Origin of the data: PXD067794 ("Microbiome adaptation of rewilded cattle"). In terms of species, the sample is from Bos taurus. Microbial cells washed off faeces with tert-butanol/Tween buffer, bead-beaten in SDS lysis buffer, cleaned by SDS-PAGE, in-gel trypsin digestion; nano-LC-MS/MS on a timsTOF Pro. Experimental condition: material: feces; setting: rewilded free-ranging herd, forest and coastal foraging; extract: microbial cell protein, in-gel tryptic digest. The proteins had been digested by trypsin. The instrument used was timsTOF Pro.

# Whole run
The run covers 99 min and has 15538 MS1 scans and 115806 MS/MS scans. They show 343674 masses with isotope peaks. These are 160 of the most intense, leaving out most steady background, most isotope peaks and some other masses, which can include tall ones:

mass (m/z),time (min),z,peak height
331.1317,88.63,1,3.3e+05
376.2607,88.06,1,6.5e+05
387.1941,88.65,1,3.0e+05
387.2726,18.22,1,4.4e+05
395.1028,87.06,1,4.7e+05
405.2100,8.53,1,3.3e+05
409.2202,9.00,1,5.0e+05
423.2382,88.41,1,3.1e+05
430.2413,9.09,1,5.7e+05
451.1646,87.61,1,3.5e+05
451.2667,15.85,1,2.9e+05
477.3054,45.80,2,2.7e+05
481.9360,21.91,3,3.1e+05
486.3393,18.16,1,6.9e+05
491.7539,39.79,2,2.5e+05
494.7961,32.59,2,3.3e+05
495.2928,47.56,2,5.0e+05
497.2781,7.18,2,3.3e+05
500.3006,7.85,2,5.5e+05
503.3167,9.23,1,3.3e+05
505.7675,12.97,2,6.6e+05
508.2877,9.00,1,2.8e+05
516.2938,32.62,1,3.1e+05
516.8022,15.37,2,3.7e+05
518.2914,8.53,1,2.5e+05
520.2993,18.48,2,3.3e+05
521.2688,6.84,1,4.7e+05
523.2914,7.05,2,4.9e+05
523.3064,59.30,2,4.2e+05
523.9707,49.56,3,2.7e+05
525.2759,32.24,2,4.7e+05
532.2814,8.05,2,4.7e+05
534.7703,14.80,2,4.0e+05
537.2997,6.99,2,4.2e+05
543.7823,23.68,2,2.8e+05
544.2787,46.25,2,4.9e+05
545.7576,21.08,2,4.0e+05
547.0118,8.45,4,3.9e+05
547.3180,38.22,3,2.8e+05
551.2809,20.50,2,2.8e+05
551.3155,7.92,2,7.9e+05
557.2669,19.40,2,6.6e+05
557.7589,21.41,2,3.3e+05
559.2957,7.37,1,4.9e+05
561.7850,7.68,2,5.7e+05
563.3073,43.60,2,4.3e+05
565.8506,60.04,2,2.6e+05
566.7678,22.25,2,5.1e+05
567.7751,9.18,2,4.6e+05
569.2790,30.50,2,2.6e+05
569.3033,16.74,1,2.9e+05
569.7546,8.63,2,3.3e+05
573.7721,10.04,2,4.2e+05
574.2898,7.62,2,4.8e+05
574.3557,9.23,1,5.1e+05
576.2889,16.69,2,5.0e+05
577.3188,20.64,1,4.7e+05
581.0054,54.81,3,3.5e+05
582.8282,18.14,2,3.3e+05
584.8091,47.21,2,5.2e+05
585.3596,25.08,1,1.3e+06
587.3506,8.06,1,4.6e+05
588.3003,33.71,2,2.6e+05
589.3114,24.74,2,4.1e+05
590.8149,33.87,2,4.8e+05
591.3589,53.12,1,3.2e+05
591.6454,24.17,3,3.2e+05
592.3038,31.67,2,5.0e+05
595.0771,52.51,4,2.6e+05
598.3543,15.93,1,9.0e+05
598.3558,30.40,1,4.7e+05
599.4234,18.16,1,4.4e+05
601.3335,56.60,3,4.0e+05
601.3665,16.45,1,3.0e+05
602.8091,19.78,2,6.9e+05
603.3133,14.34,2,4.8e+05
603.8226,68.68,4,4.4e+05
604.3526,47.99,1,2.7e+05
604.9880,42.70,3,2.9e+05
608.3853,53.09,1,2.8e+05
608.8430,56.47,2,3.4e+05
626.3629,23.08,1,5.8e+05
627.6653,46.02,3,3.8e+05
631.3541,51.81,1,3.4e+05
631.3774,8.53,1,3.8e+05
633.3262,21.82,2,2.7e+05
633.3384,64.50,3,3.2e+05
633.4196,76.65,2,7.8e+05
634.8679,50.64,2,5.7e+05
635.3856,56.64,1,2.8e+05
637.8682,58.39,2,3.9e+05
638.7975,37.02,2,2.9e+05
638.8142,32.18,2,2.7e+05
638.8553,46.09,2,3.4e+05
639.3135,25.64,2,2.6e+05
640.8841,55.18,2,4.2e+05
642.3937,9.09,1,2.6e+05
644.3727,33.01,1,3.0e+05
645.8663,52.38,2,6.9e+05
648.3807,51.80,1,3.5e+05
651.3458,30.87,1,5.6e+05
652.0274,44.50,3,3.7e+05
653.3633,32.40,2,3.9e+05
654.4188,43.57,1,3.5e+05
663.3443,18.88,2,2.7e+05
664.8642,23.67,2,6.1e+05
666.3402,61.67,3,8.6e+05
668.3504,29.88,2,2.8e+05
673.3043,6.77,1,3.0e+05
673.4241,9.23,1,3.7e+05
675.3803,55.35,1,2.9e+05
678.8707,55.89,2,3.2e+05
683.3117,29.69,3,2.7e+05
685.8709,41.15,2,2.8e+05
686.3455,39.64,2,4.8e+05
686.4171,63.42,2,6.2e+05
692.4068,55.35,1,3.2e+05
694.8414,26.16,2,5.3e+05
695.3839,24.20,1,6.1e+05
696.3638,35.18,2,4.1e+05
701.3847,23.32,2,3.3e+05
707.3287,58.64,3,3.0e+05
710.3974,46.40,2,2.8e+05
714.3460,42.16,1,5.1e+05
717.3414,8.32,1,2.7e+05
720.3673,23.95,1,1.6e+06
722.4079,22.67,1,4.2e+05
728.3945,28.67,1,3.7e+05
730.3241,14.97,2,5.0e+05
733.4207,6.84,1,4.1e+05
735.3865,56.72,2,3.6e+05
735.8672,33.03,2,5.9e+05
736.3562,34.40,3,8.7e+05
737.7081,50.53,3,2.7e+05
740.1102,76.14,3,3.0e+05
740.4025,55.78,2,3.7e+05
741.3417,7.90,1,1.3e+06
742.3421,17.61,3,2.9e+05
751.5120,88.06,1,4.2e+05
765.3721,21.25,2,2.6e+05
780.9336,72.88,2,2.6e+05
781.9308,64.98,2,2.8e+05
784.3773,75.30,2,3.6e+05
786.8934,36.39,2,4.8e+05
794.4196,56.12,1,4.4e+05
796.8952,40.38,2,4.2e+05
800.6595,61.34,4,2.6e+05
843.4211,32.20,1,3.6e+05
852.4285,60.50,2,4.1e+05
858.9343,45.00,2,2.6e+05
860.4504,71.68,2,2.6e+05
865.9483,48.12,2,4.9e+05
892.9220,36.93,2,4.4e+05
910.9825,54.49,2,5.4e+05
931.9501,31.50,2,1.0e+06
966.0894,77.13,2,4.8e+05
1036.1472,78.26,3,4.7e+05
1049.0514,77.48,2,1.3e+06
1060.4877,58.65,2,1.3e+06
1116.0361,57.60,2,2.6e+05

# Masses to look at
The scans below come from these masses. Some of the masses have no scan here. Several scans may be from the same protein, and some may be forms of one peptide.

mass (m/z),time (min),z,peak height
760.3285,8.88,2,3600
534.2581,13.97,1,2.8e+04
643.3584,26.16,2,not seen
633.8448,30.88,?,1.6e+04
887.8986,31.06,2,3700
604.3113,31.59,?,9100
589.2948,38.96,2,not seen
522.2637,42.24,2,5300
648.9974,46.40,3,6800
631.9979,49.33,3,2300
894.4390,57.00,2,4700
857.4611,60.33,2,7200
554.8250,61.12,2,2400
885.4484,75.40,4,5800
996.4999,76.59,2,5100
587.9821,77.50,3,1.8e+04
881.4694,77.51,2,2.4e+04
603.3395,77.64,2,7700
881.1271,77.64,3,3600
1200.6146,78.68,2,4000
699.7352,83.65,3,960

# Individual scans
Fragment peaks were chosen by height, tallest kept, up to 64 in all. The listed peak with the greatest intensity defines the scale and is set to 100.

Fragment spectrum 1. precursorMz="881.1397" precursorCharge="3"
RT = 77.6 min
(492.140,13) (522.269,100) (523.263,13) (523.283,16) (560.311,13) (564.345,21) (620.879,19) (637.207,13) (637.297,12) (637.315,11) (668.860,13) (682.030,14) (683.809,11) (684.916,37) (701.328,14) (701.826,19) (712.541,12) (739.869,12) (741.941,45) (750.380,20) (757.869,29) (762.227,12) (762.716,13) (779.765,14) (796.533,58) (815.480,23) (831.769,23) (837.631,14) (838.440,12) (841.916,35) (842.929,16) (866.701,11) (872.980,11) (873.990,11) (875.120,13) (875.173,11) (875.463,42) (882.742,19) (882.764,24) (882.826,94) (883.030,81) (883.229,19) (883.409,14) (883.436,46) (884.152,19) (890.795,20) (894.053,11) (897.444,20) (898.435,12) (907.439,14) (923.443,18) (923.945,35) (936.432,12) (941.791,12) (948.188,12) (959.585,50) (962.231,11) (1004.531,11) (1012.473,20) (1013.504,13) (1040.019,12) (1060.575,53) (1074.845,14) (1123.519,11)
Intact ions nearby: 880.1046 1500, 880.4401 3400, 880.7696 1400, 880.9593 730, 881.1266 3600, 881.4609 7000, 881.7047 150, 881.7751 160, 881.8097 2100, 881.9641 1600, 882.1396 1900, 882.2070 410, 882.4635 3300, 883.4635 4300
Peptide call: LKVQTLIYPALQNFDFDLPSYR
Confidence: probable
Not ruled out: none found
Interpreted peaks: 522.269 y4, 564.345 b10²⁺, 620.879 b11²⁺, 637.297 y10²⁺, 684.916 b12²⁺, 701.328 y11²⁺, 701.826 y11²⁺ 13C, 741.941 b13²⁺, 750.380 y6, 757.869 y12²⁺, 796.533 b7, 815.480 b14²⁺, 841.916 y14²⁺, 872.980 b15²⁺, 875.120 precursor-H2O³⁺, 875.463 precursor-NH3³⁺, 897.444 y7, 923.443 y15²⁺, 923.945 y15²⁺ 13C, 959.585 b8, 1012.473 y8, 1060.575 b18²⁺

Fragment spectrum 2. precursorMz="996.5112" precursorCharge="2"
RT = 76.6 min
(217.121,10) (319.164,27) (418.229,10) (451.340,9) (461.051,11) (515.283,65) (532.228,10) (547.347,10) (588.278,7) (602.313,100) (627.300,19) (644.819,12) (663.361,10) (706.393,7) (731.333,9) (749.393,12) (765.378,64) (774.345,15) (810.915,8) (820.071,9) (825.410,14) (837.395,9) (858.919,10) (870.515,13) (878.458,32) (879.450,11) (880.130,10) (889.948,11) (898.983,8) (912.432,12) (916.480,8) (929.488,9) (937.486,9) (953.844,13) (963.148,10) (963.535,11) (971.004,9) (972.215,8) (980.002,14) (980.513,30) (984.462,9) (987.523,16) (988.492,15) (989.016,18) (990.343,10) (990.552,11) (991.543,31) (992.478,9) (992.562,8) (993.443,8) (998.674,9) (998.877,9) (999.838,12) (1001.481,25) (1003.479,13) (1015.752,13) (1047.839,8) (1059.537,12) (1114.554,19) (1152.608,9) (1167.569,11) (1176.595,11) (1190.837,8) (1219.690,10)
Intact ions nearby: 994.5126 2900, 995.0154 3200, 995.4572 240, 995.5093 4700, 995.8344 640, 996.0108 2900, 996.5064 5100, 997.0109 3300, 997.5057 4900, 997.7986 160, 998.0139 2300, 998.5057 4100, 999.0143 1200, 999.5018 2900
Peptide call: not identified

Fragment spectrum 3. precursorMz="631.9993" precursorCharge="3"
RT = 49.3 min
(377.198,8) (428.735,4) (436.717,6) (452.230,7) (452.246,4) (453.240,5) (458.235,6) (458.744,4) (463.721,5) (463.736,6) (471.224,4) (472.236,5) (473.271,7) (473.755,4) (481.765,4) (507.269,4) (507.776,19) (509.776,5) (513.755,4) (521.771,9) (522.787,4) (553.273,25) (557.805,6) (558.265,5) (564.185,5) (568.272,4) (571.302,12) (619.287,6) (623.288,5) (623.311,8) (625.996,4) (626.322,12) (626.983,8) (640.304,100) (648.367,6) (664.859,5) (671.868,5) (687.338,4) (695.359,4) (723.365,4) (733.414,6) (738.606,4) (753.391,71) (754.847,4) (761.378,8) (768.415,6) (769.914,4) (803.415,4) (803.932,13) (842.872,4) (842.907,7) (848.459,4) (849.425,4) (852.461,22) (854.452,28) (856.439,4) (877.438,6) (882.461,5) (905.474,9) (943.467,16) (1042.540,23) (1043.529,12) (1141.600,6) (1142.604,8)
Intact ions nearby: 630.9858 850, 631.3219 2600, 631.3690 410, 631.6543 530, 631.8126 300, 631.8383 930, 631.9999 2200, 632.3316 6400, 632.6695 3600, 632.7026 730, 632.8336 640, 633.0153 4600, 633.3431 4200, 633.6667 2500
Peptide call: WTAERLDAVVISTNYR
Confidence: confident
Not ruled out: none found
Interpreted peaks: 377.198 y6²⁺, 436.717 b7²⁺, 452.230 y3, 458.235 int TAER, 463.721 b8-NH3²⁺, 472.236 b8²⁺, 521.771 b9²⁺, 553.273 y4, 571.302 b10²⁺, 623.288 y5-NH3, 625.996 precursor-H2O³⁺, 626.322 precursor-NH3³⁺, 640.304 y5, 753.391 y6, 768.415 y13²⁺, 803.932 y14²⁺, 852.461 y7, 854.452 y15²⁺, 943.467 b8, 1042.540 b9, 1141.600 b10, 1142.604 b10 13C

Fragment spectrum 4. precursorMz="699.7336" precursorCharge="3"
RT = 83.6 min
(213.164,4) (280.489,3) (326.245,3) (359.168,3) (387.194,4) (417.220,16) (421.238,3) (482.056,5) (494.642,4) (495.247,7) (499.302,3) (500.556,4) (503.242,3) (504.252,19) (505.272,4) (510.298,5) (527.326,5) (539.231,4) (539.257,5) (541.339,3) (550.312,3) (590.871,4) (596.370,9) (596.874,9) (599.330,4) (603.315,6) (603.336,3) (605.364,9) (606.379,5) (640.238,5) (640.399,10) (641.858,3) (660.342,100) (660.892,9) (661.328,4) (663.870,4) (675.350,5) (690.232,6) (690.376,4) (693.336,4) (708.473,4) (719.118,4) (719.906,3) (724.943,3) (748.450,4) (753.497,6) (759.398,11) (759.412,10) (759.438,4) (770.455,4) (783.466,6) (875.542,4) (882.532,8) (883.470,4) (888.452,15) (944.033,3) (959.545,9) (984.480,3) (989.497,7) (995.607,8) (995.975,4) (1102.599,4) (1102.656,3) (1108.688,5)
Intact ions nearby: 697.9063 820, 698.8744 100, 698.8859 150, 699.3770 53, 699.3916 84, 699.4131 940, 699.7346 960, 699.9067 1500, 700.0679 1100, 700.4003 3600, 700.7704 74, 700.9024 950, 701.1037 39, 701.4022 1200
Peptide call: VLISNLLELLTEVGVSGQGR
Confidence: confident
Not ruled out: none found
Interpreted peaks: 326.245 b3, 417.220 y4, 495.247 y10²⁺, 504.252 y5, 510.298 b5-NH3, 527.326 b5, 599.330 y12-H2O²⁺, 603.315 y6, 640.399 b6, 660.342 y7, 753.497 b7, 759.412 y8, 882.532 b8, 888.452 y9, 989.497 y10, 995.607 b9, 1102.599 y11, 1108.688 b10

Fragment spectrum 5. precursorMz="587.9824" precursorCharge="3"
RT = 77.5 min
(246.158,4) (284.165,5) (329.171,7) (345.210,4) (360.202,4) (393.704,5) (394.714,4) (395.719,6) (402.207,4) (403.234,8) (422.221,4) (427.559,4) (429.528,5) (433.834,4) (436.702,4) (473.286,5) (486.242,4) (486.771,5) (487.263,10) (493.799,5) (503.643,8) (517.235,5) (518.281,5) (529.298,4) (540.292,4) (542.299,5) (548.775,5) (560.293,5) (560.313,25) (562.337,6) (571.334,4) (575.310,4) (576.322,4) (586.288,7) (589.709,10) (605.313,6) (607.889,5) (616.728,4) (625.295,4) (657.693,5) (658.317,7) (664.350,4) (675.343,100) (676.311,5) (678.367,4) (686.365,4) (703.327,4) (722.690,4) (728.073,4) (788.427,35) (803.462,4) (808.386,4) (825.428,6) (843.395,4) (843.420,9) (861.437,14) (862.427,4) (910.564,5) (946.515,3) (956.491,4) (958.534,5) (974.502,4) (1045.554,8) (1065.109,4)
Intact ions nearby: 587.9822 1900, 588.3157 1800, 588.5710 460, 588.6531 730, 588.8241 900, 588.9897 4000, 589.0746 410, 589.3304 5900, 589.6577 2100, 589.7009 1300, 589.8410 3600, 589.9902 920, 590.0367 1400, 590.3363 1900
Peptide call: TSISQSISGLLDSLNAR
Confidence: confident
Not ruled out: none found
Interpreted peaks: 246.158 y2, 284.165 b3-H2O, 329.171 y6-H2O²⁺, 360.202 y3, 394.714 y7²⁺, 473.286 y4, 542.299 y5-H2O, 560.313 y5, 586.288 b6-H2O, 658.317 y6-NH3, 675.343 y6, 678.367 y13-H2O²⁺, 788.427 y7, 843.420 b9-H2O, 861.437 b9, 956.491 b10-H2O, 958.534 y9, 974.502 b10, 1045.554 y10

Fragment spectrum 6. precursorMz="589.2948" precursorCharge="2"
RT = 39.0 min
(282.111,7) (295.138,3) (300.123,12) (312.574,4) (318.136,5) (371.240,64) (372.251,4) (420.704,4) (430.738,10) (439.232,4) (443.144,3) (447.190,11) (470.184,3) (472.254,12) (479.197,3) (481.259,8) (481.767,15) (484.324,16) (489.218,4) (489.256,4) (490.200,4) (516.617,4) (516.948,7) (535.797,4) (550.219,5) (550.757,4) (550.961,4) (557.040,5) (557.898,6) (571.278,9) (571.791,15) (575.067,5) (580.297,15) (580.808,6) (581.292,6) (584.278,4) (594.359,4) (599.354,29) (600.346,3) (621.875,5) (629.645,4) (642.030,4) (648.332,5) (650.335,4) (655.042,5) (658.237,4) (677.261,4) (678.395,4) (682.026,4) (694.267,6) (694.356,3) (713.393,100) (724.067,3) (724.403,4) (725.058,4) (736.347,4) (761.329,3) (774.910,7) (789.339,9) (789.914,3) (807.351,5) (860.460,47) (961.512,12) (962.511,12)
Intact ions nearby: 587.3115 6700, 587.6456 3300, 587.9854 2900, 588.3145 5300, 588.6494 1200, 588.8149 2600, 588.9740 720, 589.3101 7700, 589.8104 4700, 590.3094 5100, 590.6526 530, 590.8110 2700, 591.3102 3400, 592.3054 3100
Peptide call: DTTFNDIPVR
Confidence: confident
Not ruled out: none found
Interpreted peaks: 300.123 b3-H2O, 371.240 y3, 430.738 y7²⁺, 447.190 b4-H2O, 472.254 y8-H2O²⁺, 481.259 y8²⁺, 484.324 y4, 580.297 precursor-H2O²⁺, 599.354 y5, 694.267 b6, 713.393 y6, 789.339 b7-H2O, 807.351 b7, 860.460 y7, 961.512 y8, 962.511 y8 13C

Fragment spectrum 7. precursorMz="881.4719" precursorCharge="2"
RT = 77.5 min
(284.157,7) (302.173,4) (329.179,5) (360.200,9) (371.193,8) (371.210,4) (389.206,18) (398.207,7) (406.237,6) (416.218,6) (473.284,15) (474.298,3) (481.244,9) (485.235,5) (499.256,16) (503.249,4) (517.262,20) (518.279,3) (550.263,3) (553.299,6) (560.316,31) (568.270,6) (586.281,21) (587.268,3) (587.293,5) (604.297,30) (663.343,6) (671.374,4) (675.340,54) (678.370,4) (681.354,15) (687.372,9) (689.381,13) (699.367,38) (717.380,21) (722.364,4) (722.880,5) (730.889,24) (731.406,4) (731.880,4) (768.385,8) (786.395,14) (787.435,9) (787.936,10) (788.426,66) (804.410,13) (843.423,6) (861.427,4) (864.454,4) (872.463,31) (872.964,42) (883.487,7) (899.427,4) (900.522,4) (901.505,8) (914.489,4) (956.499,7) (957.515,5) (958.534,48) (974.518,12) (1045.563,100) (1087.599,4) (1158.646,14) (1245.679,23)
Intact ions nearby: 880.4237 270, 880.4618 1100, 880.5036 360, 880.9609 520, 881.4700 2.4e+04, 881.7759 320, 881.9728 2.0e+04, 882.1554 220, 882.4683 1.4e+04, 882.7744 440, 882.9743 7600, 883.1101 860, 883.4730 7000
Same neutral mass as scan 5, in a different charge state and at about the same time. Shared peaks include that scan's b10, y3, y4, y5, y6, y7, y9 and y10.
Peptide call: TSISQSISGLLDSLNAR
Confidence: confident
Not ruled out: none found
Interpreted peaks: 284.157 b3-H2O, 302.173 b3, 329.179 int ISQ, 360.200 y3, 371.193 b4-H2O, 389.206 b4, 473.284 y4, 499.256 b5-H2O, 517.262 b5, 560.316 y5, 586.281 b6-H2O, 587.268 b6-NH3, 604.297 b6, 675.340 y6, 678.370 y13-H2O²⁺, 687.372 y13²⁺, 689.381 a7, 699.367 b7-H2O, 717.380 b7, 730.889 y14²⁺, 786.395 b8-H2O, 787.435 y15²⁺, 787.936 y15²⁺ 13C, 788.426 y7, 804.410 b8, 843.423 b9-H2O, 861.427 b9, 872.463 precursor-H2O²⁺, 872.964 precursor-NH3²⁺, 901.505 y8, 956.499 b10-H2O, 958.534 y9, 974.518 b10, 1045.563 y10, 1087.599 b11, 1158.646 y11, 1245.679 y12

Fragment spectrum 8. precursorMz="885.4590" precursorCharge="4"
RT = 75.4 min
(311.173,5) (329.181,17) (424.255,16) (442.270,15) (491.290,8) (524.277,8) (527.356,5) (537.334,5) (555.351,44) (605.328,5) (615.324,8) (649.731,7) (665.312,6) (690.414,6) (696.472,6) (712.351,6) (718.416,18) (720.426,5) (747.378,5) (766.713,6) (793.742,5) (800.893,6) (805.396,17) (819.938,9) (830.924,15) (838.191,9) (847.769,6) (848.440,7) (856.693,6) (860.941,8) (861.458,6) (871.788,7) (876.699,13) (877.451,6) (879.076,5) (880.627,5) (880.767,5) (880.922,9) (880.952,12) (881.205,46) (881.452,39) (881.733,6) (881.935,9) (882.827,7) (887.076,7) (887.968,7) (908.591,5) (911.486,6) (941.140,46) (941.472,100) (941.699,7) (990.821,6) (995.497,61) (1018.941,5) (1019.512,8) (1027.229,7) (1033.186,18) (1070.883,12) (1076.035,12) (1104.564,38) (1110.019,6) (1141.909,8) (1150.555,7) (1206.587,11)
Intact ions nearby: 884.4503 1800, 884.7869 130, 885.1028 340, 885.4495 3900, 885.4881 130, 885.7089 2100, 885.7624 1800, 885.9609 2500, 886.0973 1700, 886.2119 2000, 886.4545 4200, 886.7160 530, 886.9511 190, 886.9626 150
Peptide call: VQTLIYPALQNFDFDLPSYRENAHYPVLSK
Confidence: probable
Not ruled out: none found
Interpreted peaks: 311.173 b3-H2O, 329.181 b3, 424.255 b4-H2O, 442.270 b4, 491.290 int TLIY, 527.356 a5, 555.351 b5, 718.416 b6, 766.713 y19³⁺, 830.924 y14²⁺, 880.952 precursor-H2O⁴⁺, 881.205 precursor-NH3⁴⁺, 881.452 precursor-NH3⁴⁺ 13C, 941.140 y24³⁺, 941.472 y24³⁺ 13C, 995.497 y25³⁺, 1033.186 y26³⁺, 1070.883 y27³⁺, 1076.035 y18²⁺, 1104.564 y28³⁺, 1206.587 y20²⁺

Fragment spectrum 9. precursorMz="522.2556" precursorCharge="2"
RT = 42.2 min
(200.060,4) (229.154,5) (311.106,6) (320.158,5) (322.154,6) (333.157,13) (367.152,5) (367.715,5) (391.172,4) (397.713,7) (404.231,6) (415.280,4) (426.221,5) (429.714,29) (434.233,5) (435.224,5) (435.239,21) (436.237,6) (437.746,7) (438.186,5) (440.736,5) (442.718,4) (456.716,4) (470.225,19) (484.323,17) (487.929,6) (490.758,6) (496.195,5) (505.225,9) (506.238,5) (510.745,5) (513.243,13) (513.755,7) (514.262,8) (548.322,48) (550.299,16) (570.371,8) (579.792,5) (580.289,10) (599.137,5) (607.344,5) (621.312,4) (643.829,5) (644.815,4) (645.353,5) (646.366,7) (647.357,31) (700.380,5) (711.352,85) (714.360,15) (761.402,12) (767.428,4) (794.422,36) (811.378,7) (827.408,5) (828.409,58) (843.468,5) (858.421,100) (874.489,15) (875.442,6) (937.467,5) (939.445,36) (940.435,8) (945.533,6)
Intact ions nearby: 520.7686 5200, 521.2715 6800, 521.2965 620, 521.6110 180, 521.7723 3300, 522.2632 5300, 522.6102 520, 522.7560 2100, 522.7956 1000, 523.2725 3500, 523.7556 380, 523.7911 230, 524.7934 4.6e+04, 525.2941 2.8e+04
Peptide call: NAFM[Dioxidation]LLM[Oxidation]R
Confidence: probable
Not ruled out: none found
Interpreted peaks: 322.154 y2, 333.157 b3, 397.713 y6-CH4SO²⁺, 429.714 y6²⁺, 435.239 y3, 456.716 y7-NH3²⁺, 484.323 y4-CH4SO, 513.243 precursor-H2O²⁺, 548.322 y4, 647.357 y5-CH4SO, 711.352 y5, 794.422 y6-CH4SO, 858.421 y6

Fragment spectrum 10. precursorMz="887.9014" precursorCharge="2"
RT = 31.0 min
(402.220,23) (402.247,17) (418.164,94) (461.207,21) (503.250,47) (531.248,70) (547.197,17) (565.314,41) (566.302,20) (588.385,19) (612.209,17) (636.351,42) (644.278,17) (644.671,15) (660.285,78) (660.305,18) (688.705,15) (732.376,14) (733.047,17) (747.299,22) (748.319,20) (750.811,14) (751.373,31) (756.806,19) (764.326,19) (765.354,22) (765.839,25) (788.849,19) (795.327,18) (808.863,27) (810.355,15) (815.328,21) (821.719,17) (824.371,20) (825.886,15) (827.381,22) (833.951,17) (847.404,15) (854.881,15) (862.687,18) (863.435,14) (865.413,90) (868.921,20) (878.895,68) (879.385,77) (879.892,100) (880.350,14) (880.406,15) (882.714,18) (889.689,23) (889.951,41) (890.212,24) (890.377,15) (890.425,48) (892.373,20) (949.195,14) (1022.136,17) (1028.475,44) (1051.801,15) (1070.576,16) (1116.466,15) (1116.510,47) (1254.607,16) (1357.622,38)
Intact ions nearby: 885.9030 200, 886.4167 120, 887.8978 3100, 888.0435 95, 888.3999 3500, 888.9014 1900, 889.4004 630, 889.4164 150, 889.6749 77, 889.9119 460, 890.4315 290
Peptide call: TGSGDIESYNDAYQVR
Confidence: confident
Not ruled out: none found
Interpreted peaks: 402.247 y3, 418.164 b5, 503.250 a6, 531.248 b6, 565.314 y4, 636.351 y5, 660.285 b7, 751.373 y6, 765.354 y13²⁺, 808.863 y14²⁺, 847.404 y7-H2O, 865.413 y7, 878.895 precursor-H2O²⁺, 879.385 precursor-NH3²⁺, 879.892 precursor-NH3²⁺ 13C, 892.373 b9-H2O, 1028.475 y8, 1357.622 y11

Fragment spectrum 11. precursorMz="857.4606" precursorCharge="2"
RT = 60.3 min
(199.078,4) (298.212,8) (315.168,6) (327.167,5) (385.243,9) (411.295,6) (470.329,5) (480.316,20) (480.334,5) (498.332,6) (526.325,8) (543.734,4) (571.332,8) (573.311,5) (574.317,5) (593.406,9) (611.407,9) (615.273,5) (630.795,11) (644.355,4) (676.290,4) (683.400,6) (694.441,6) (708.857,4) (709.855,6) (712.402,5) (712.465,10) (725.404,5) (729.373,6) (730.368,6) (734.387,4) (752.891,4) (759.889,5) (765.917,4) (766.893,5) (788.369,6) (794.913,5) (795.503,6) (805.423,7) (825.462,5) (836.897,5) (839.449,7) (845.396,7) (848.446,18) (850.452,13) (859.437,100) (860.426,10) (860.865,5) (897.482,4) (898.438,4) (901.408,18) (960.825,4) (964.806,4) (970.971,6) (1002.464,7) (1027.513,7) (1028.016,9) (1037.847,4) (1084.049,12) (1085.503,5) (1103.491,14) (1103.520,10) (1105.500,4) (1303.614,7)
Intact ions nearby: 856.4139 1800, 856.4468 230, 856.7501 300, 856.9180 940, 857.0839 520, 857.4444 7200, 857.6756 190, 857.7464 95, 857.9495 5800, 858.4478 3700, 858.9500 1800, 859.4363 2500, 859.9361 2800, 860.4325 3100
Peptide call: LAILSLTTGGTASM[Oxidation]FSK
Confidence: probable
Not ruled out: none found
Interpreted peaks: 298.212 b3, 385.243 int AILS, 411.295 b4, 470.329 a5, 480.316 b5-H2O, 498.332 b5, 543.734 y11-NH3²⁺, 593.406 b6-H2O, 611.407 b6, 615.273 y5, 694.441 b7-H2O, 708.857 y14²⁺, 712.465 b7, 795.503 b8-H2O, 825.462 precursor-CH4SO²⁺, 848.446 precursor-H2O²⁺, 901.408 y9, 1002.464 y10, 1085.503 y11-H2O, 1103.491 y11, 1303.614 y13

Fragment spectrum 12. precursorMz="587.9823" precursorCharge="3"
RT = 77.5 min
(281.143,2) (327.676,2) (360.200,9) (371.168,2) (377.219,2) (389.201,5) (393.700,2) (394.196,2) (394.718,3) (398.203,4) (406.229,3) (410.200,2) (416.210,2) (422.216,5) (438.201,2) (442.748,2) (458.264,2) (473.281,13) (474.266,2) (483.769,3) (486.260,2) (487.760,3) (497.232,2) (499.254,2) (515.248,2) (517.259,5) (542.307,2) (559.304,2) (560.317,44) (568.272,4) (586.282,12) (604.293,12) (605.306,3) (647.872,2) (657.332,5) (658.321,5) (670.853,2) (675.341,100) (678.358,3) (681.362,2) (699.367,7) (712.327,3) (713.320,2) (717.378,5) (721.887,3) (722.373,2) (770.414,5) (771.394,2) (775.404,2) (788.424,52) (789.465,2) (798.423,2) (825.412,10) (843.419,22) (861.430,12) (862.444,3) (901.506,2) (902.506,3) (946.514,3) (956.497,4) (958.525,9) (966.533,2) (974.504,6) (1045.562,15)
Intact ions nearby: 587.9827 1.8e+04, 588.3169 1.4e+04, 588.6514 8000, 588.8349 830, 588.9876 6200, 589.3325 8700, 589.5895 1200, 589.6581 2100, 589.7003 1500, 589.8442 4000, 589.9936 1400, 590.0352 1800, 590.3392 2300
Same precursor as scan 5 and at about the same time. Recurring here: that scan's y3, y4, y5, y6, y7, y7²⁺, y9 and y10.
Peptide call: TSISQSISGLLDSLNAR
Confidence: confident
Not ruled out: none found
Interpreted peaks: 360.200 y3, 389.201 b4, 394.718 y7²⁺, 416.210 int SISQ, 442.748 y8-NH3²⁺, 473.281 y4, 499.254 b5-H2O, 517.259 b5, 542.307 y5-H2O, 560.317 y5, 586.282 b6-H2O, 604.293 b6, 657.332 y6-H2O, 658.321 y6-NH3, 675.341 y6, 678.358 y13-H2O²⁺, 699.367 b7-H2O, 717.378 b7, 721.887 y14-H2O²⁺, 722.373 y14-NH3²⁺, 770.414 y7-H2O, 771.394 y7-NH3, 788.424 y7, 843.419 b9-H2O, 861.430 b9, 901.506 y8, 946.514 a10, 956.497 b10-H2O, 958.525 y9, 974.504 b10, 1045.562 y10

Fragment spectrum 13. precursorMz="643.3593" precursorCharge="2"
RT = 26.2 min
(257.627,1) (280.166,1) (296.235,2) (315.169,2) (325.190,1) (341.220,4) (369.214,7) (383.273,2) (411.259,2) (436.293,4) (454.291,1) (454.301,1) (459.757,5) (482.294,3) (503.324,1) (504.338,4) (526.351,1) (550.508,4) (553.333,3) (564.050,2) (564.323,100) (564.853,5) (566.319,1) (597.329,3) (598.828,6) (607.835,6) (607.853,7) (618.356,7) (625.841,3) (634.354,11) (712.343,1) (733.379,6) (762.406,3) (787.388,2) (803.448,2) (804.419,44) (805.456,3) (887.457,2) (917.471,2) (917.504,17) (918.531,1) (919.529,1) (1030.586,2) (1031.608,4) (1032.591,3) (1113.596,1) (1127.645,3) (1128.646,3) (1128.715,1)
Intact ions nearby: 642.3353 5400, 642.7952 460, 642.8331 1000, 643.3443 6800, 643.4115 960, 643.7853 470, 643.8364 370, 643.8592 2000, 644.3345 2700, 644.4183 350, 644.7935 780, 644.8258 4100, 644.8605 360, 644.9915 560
Peptide call: ASPLLADDSKLR
Confidence: confident
Not ruled out: none found
Interpreted peaks: 341.220 a4, 369.214 b4, 411.259 int SPLL, 454.301 a5, 482.294 b5, 503.324 y4, 553.333 b6, 564.323 y10²⁺, 598.828 y11-H2O²⁺, 607.835 y11²⁺, 618.356 y5, 634.354 precursor-H2O²⁺, 733.379 y6, 787.388 y7-NH3, 804.419 y7, 917.504 y8, 1030.586 y9, 1127.645 y10, 1128.646 y10 13C

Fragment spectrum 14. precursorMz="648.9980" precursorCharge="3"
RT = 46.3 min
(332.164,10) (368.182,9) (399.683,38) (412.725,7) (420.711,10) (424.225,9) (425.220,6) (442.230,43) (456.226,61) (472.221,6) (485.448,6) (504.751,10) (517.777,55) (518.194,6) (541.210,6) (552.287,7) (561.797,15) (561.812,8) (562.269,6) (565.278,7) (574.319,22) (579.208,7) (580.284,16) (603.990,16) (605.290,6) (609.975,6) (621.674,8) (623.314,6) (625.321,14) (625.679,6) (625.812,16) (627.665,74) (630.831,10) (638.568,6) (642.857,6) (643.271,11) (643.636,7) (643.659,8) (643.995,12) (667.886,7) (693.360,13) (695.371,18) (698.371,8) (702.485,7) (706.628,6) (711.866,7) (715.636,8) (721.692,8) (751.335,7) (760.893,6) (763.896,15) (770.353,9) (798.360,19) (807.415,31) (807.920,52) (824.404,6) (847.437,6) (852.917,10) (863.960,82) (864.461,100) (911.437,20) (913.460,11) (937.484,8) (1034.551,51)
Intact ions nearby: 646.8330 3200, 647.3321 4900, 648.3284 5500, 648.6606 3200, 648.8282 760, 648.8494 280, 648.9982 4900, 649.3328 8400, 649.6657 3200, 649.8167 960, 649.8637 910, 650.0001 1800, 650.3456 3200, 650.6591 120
Peptide call: AM[Oxidation]LSNQHIPLESSNLFK
Confidence: confident
Not ruled out: none found
Interpreted peaks: 332.164 b3, 399.683 b7²⁺, 456.226 b8²⁺, 504.751 b9²⁺, 517.777 y9²⁺, 552.287 b10-H2O²⁺, 574.319 y10²⁺, 625.321 y16³⁺, 625.812 b11²⁺, 627.665 precursor-CH4SO³⁺, 642.857 y11²⁺, 695.371 y6, 698.371 y12-NH3²⁺, 763.896 y13²⁺, 798.360 b7, 807.415 y14²⁺, 807.920 y14²⁺ 13C, 824.404 y7, 847.437 b8-CH4SO, 863.960 y15²⁺, 864.461 y15²⁺ 13C, 911.437 b8, 937.484 y8, 1034.551 y9

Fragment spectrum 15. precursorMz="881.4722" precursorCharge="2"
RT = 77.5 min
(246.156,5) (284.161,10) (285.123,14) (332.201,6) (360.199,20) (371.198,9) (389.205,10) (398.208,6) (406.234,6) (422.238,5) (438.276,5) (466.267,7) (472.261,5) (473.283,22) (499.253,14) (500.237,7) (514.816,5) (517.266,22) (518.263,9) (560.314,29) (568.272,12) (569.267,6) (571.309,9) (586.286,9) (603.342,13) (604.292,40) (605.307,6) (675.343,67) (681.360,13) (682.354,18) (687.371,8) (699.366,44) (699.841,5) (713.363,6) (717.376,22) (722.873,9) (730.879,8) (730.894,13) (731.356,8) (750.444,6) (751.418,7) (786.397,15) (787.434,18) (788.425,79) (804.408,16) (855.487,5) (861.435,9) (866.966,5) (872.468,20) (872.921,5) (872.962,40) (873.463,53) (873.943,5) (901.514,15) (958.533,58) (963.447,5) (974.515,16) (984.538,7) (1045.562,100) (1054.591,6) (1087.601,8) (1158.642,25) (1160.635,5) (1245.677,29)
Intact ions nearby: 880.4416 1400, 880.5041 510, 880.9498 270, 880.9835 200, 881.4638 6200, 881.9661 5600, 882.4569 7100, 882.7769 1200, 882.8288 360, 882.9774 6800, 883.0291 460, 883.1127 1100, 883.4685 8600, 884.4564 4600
Same precursor as scan 7 and at about the same time. The peaks in common include scan 7's y8, y9, y10, y11, y12, y13²⁺, y14²⁺ and y15²⁺.
Peptide call: TSISQSISGLLDSLNAR
Confidence: confident
Not ruled out: none found
Interpreted peaks: 246.156 y2, 284.161 b3-H2O, 360.199 y3, 371.198 b4-H2O, 389.205 b4, 473.283 y4, 499.253 b5-H2O, 500.237 b5-NH3, 517.266 b5, 560.314 y5, 571.309 y11-NH3²⁺, 586.286 b6-H2O, 604.292 b6, 675.343 y6, 687.371 y13²⁺, 699.366 b7-H2O, 717.376 b7, 730.894 y14²⁺, 786.397 b8-H2O, 787.434 y15²⁺, 788.425 y7, 804.408 b8, 861.435 b9, 872.468 precursor-H2O²⁺, 872.962 precursor-NH3²⁺, 873.463 precursor-NH3²⁺ 13C, 901.514 y8, 958.533 y9, 974.515 b10, 1045.562 y10, 1087.601 b11, 1158.642 y11, 1245.677 y12

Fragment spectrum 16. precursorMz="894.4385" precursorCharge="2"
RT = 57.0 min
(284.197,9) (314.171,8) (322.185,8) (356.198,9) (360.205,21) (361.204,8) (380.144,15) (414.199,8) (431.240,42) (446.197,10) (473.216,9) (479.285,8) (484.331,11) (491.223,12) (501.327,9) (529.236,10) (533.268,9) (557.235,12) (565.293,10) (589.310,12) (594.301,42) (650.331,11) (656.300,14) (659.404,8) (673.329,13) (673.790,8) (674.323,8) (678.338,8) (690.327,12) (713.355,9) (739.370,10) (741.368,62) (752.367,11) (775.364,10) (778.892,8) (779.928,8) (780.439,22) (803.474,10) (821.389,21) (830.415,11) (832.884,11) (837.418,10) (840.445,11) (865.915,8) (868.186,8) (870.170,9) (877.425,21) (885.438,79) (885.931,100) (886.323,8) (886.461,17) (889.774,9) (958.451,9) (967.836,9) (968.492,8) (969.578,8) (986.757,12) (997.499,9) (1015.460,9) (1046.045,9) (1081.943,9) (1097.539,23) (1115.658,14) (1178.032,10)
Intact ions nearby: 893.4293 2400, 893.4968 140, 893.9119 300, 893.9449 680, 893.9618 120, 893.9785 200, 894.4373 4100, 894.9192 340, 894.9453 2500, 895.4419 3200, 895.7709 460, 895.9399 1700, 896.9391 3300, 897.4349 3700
Peptide call: QFSQTVEQVFYAANR
Confidence: confident
Not ruled out: none found
Interpreted peaks: 360.205 y3, 431.240 y4, 473.216 b4-H2O, 491.223 b4, 594.301 y5, 673.329 b6-H2O, 674.323 b6-NH3, 713.355 y12²⁺, 741.368 y6, 821.389 y14-H2O²⁺, 830.415 y14²⁺, 840.445 y7, 885.438 precursor-H2O²⁺, 885.931 precursor-NH3²⁺, 968.492 y8, 1097.539 y9

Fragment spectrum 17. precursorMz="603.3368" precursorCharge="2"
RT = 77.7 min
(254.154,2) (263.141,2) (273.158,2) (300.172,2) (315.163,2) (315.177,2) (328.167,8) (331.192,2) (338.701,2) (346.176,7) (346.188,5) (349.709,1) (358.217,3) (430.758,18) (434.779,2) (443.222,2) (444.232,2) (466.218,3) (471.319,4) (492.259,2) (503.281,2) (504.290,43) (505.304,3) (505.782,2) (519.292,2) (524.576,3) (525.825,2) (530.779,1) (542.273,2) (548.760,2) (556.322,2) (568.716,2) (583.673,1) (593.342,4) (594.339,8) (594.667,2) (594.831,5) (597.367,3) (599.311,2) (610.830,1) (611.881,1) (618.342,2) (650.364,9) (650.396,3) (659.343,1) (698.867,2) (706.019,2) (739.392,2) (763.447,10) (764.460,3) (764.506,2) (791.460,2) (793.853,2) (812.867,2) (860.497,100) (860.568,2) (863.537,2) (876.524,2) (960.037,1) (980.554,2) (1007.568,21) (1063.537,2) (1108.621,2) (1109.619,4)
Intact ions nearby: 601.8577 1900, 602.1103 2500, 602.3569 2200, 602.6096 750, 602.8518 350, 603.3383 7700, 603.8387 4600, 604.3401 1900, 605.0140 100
Peptide call: PTFPLGSAFLR
Confidence: confident
Not ruled out: none found
Interpreted peaks: 328.167 b3-H2O, 346.176 b3, 430.758 y8²⁺, 443.222 b4, 504.290 y9²⁺, 556.322 b5, 593.342 y5, 594.339 precursor-H2O²⁺, 594.831 precursor-NH3²⁺, 650.364 y6, 763.447 y7, 860.497 y8, 1007.568 y9, 1108.621 y10

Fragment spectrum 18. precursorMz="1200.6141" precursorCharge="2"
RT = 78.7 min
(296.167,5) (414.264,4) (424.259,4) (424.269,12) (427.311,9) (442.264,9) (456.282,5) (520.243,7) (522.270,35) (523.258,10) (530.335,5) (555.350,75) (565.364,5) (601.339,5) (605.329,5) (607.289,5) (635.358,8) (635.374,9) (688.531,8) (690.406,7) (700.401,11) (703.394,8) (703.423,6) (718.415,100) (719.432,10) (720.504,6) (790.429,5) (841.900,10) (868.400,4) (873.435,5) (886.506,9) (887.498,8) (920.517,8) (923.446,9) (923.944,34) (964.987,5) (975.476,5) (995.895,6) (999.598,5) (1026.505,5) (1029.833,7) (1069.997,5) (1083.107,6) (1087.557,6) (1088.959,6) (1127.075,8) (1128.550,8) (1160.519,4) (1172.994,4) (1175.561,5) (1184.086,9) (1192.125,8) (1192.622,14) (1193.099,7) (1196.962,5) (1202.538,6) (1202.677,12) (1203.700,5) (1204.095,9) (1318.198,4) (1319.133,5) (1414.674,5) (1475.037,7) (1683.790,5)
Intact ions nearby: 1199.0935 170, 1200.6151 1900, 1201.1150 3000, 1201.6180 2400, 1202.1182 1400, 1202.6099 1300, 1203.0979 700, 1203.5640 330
Relative to scan 1, the neutral mass is about 241.18 Da lighter. The peaks in common include scan 1's y4, y14²⁺ and y15²⁺. Shifted by that mass: scan 1's b7 to 555.350 (b5 here), b8 to 718.415 (b6 here).
Peptide call: VQTLIYPALQNFDFDLPSYR
Confidence: probable
Not ruled out: none found
Interpreted peaks: 424.259 b4-H2O, 442.264 b4, 456.282 int QTLI, 522.270 y4, 555.350 b5, 635.358 y5, 700.401 b6-H2O, 718.415 b6, 841.900 y14²⁺, 886.506 b8, 923.446 y15²⁺, 999.598 b9, 1192.125 precursor-NH3²⁺, 1192.622 precursor-NH3²⁺ 13C

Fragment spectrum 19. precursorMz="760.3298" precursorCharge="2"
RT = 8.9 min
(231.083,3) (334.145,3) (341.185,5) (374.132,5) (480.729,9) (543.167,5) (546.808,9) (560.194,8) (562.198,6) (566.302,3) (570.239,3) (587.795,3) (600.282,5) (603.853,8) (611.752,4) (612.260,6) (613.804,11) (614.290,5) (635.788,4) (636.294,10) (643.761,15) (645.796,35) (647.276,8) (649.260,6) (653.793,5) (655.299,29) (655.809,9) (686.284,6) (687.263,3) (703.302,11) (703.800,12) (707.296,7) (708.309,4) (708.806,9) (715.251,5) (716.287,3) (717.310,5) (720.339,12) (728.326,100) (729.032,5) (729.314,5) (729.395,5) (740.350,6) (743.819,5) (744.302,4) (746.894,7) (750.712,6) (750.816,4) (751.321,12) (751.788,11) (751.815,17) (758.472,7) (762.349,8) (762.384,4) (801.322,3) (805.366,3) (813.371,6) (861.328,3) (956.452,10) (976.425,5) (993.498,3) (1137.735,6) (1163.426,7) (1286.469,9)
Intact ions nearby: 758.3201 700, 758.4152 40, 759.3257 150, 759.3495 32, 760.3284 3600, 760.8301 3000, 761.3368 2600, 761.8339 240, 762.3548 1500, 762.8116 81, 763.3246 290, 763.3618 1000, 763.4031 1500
Peptide call: NDGSADRPYYM[Oxidation]SK
Confidence: confident
Not ruled out: none found
Interpreted peaks: 374.132 b4, 480.729 y7²⁺, 543.167 b6-NH3, 560.194 b6, 570.239 b10²⁺, 643.761 b11²⁺, 645.796 y11²⁺, 687.263 b12²⁺, 703.302 y12²⁺, 703.800 y12²⁺ 13C, 707.296 y5, 716.287 b7, 728.326 precursor-CH4SO²⁺, 751.321 precursor-H2O²⁺, 751.815 precursor-NH3²⁺, 976.425 b9

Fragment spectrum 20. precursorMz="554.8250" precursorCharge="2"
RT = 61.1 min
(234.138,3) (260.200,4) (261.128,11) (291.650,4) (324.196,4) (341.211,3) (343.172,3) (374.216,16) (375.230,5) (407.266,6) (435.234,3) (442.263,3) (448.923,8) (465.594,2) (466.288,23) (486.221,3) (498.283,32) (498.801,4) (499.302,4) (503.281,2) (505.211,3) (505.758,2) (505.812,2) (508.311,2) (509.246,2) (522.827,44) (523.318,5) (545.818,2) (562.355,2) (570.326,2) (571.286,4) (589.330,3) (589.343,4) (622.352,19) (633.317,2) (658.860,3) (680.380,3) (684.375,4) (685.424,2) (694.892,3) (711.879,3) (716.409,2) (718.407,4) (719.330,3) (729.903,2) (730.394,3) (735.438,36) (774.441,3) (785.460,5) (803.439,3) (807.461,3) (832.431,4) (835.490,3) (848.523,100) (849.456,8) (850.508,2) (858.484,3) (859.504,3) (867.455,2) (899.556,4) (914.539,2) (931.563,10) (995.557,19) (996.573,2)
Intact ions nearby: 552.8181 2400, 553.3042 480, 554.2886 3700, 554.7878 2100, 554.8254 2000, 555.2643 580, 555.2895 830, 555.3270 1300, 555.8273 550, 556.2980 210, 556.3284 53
Peptide call: IM[Oxidation]LLNTFLK
Confidence: confident
Not ruled out: none found
Interpreted peaks: 260.200 y2, 261.128 b2, 374.216 b3, 407.266 y3, 442.263 int LLNT, 498.283 y8²⁺, 508.311 y4, 522.827 precursor-CH4SO²⁺, 545.818 precursor-H2O²⁺, 622.352 y5, 684.375 b6-H2O, 718.407 y6-NH3, 735.438 y6, 785.460 b7-CH4SO, 832.431 b7-NH3, 848.523 y7, 849.456 b7, 931.563 y8-CH4SO, 995.557 y8

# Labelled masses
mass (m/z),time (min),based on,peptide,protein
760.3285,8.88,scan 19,NDGSADRPYYM[Oxidation]SK,SLC44A4
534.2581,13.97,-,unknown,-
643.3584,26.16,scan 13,ASPLLADDSKLR,AADAC
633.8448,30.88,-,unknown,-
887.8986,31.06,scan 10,TGSGDIESYNDAYQVR,Alpha-amylase (F1MP21)
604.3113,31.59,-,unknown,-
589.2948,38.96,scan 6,DTTFNDIPVR,AADAC
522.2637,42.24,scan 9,NAFM[Dioxidation]LLM[Oxidation]R,SLC44A4
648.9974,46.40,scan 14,AM[Oxidation]LSNQHIPLESSNLFK,AADAC
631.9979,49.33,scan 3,WTAERLDAVVISTNYR,AADAC
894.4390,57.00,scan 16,QFSQTVEQVFYAANR,SLC44A4
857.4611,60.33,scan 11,LAILSLTTGGTASM[Oxidation]FSK,NQO2
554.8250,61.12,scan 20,IM[Oxidation]LLNTFLK,AADAC
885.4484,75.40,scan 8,VQTLIYPALQNFDFDLPSYRENAHYPVLSK,AADAC
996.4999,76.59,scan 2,unknown,-
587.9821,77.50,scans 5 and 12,TSISQSISGLLDSLNAR,SLC44A4
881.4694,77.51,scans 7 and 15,TSISQSISGLLDSLNAR,SLC44A4
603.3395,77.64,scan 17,PTFPLGSAFLR,SLC44A4
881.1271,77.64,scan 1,LKVQTLIYPALQNFDFDLPSYR,AADAC
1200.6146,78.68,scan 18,VQTLIYPALQNFDFDLPSYR,AADAC
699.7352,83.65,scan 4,VLISNLLELLTEVGVSGQGR,UNC45A

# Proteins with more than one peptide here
- Scans 1, 3, 6, 8, 13, 14, 18 and 20: 8 peptides of Arylacetamide deacetylase (AADAC, Q0P5B7). These scans cover residues 33-41, 83-92, 131-146, 212-243, 263-279 and 319-330 of its 399 residues.
- Scans 5, 7, 9, 12, 15, 16, 17 and 19: 5 peptides of Choline transporter-like protein 4 (SLC44A4, A3KMY4). These scans cover residues 130-144, 197-213, 480-490, 573-580 and 674-686 of its 707 residues.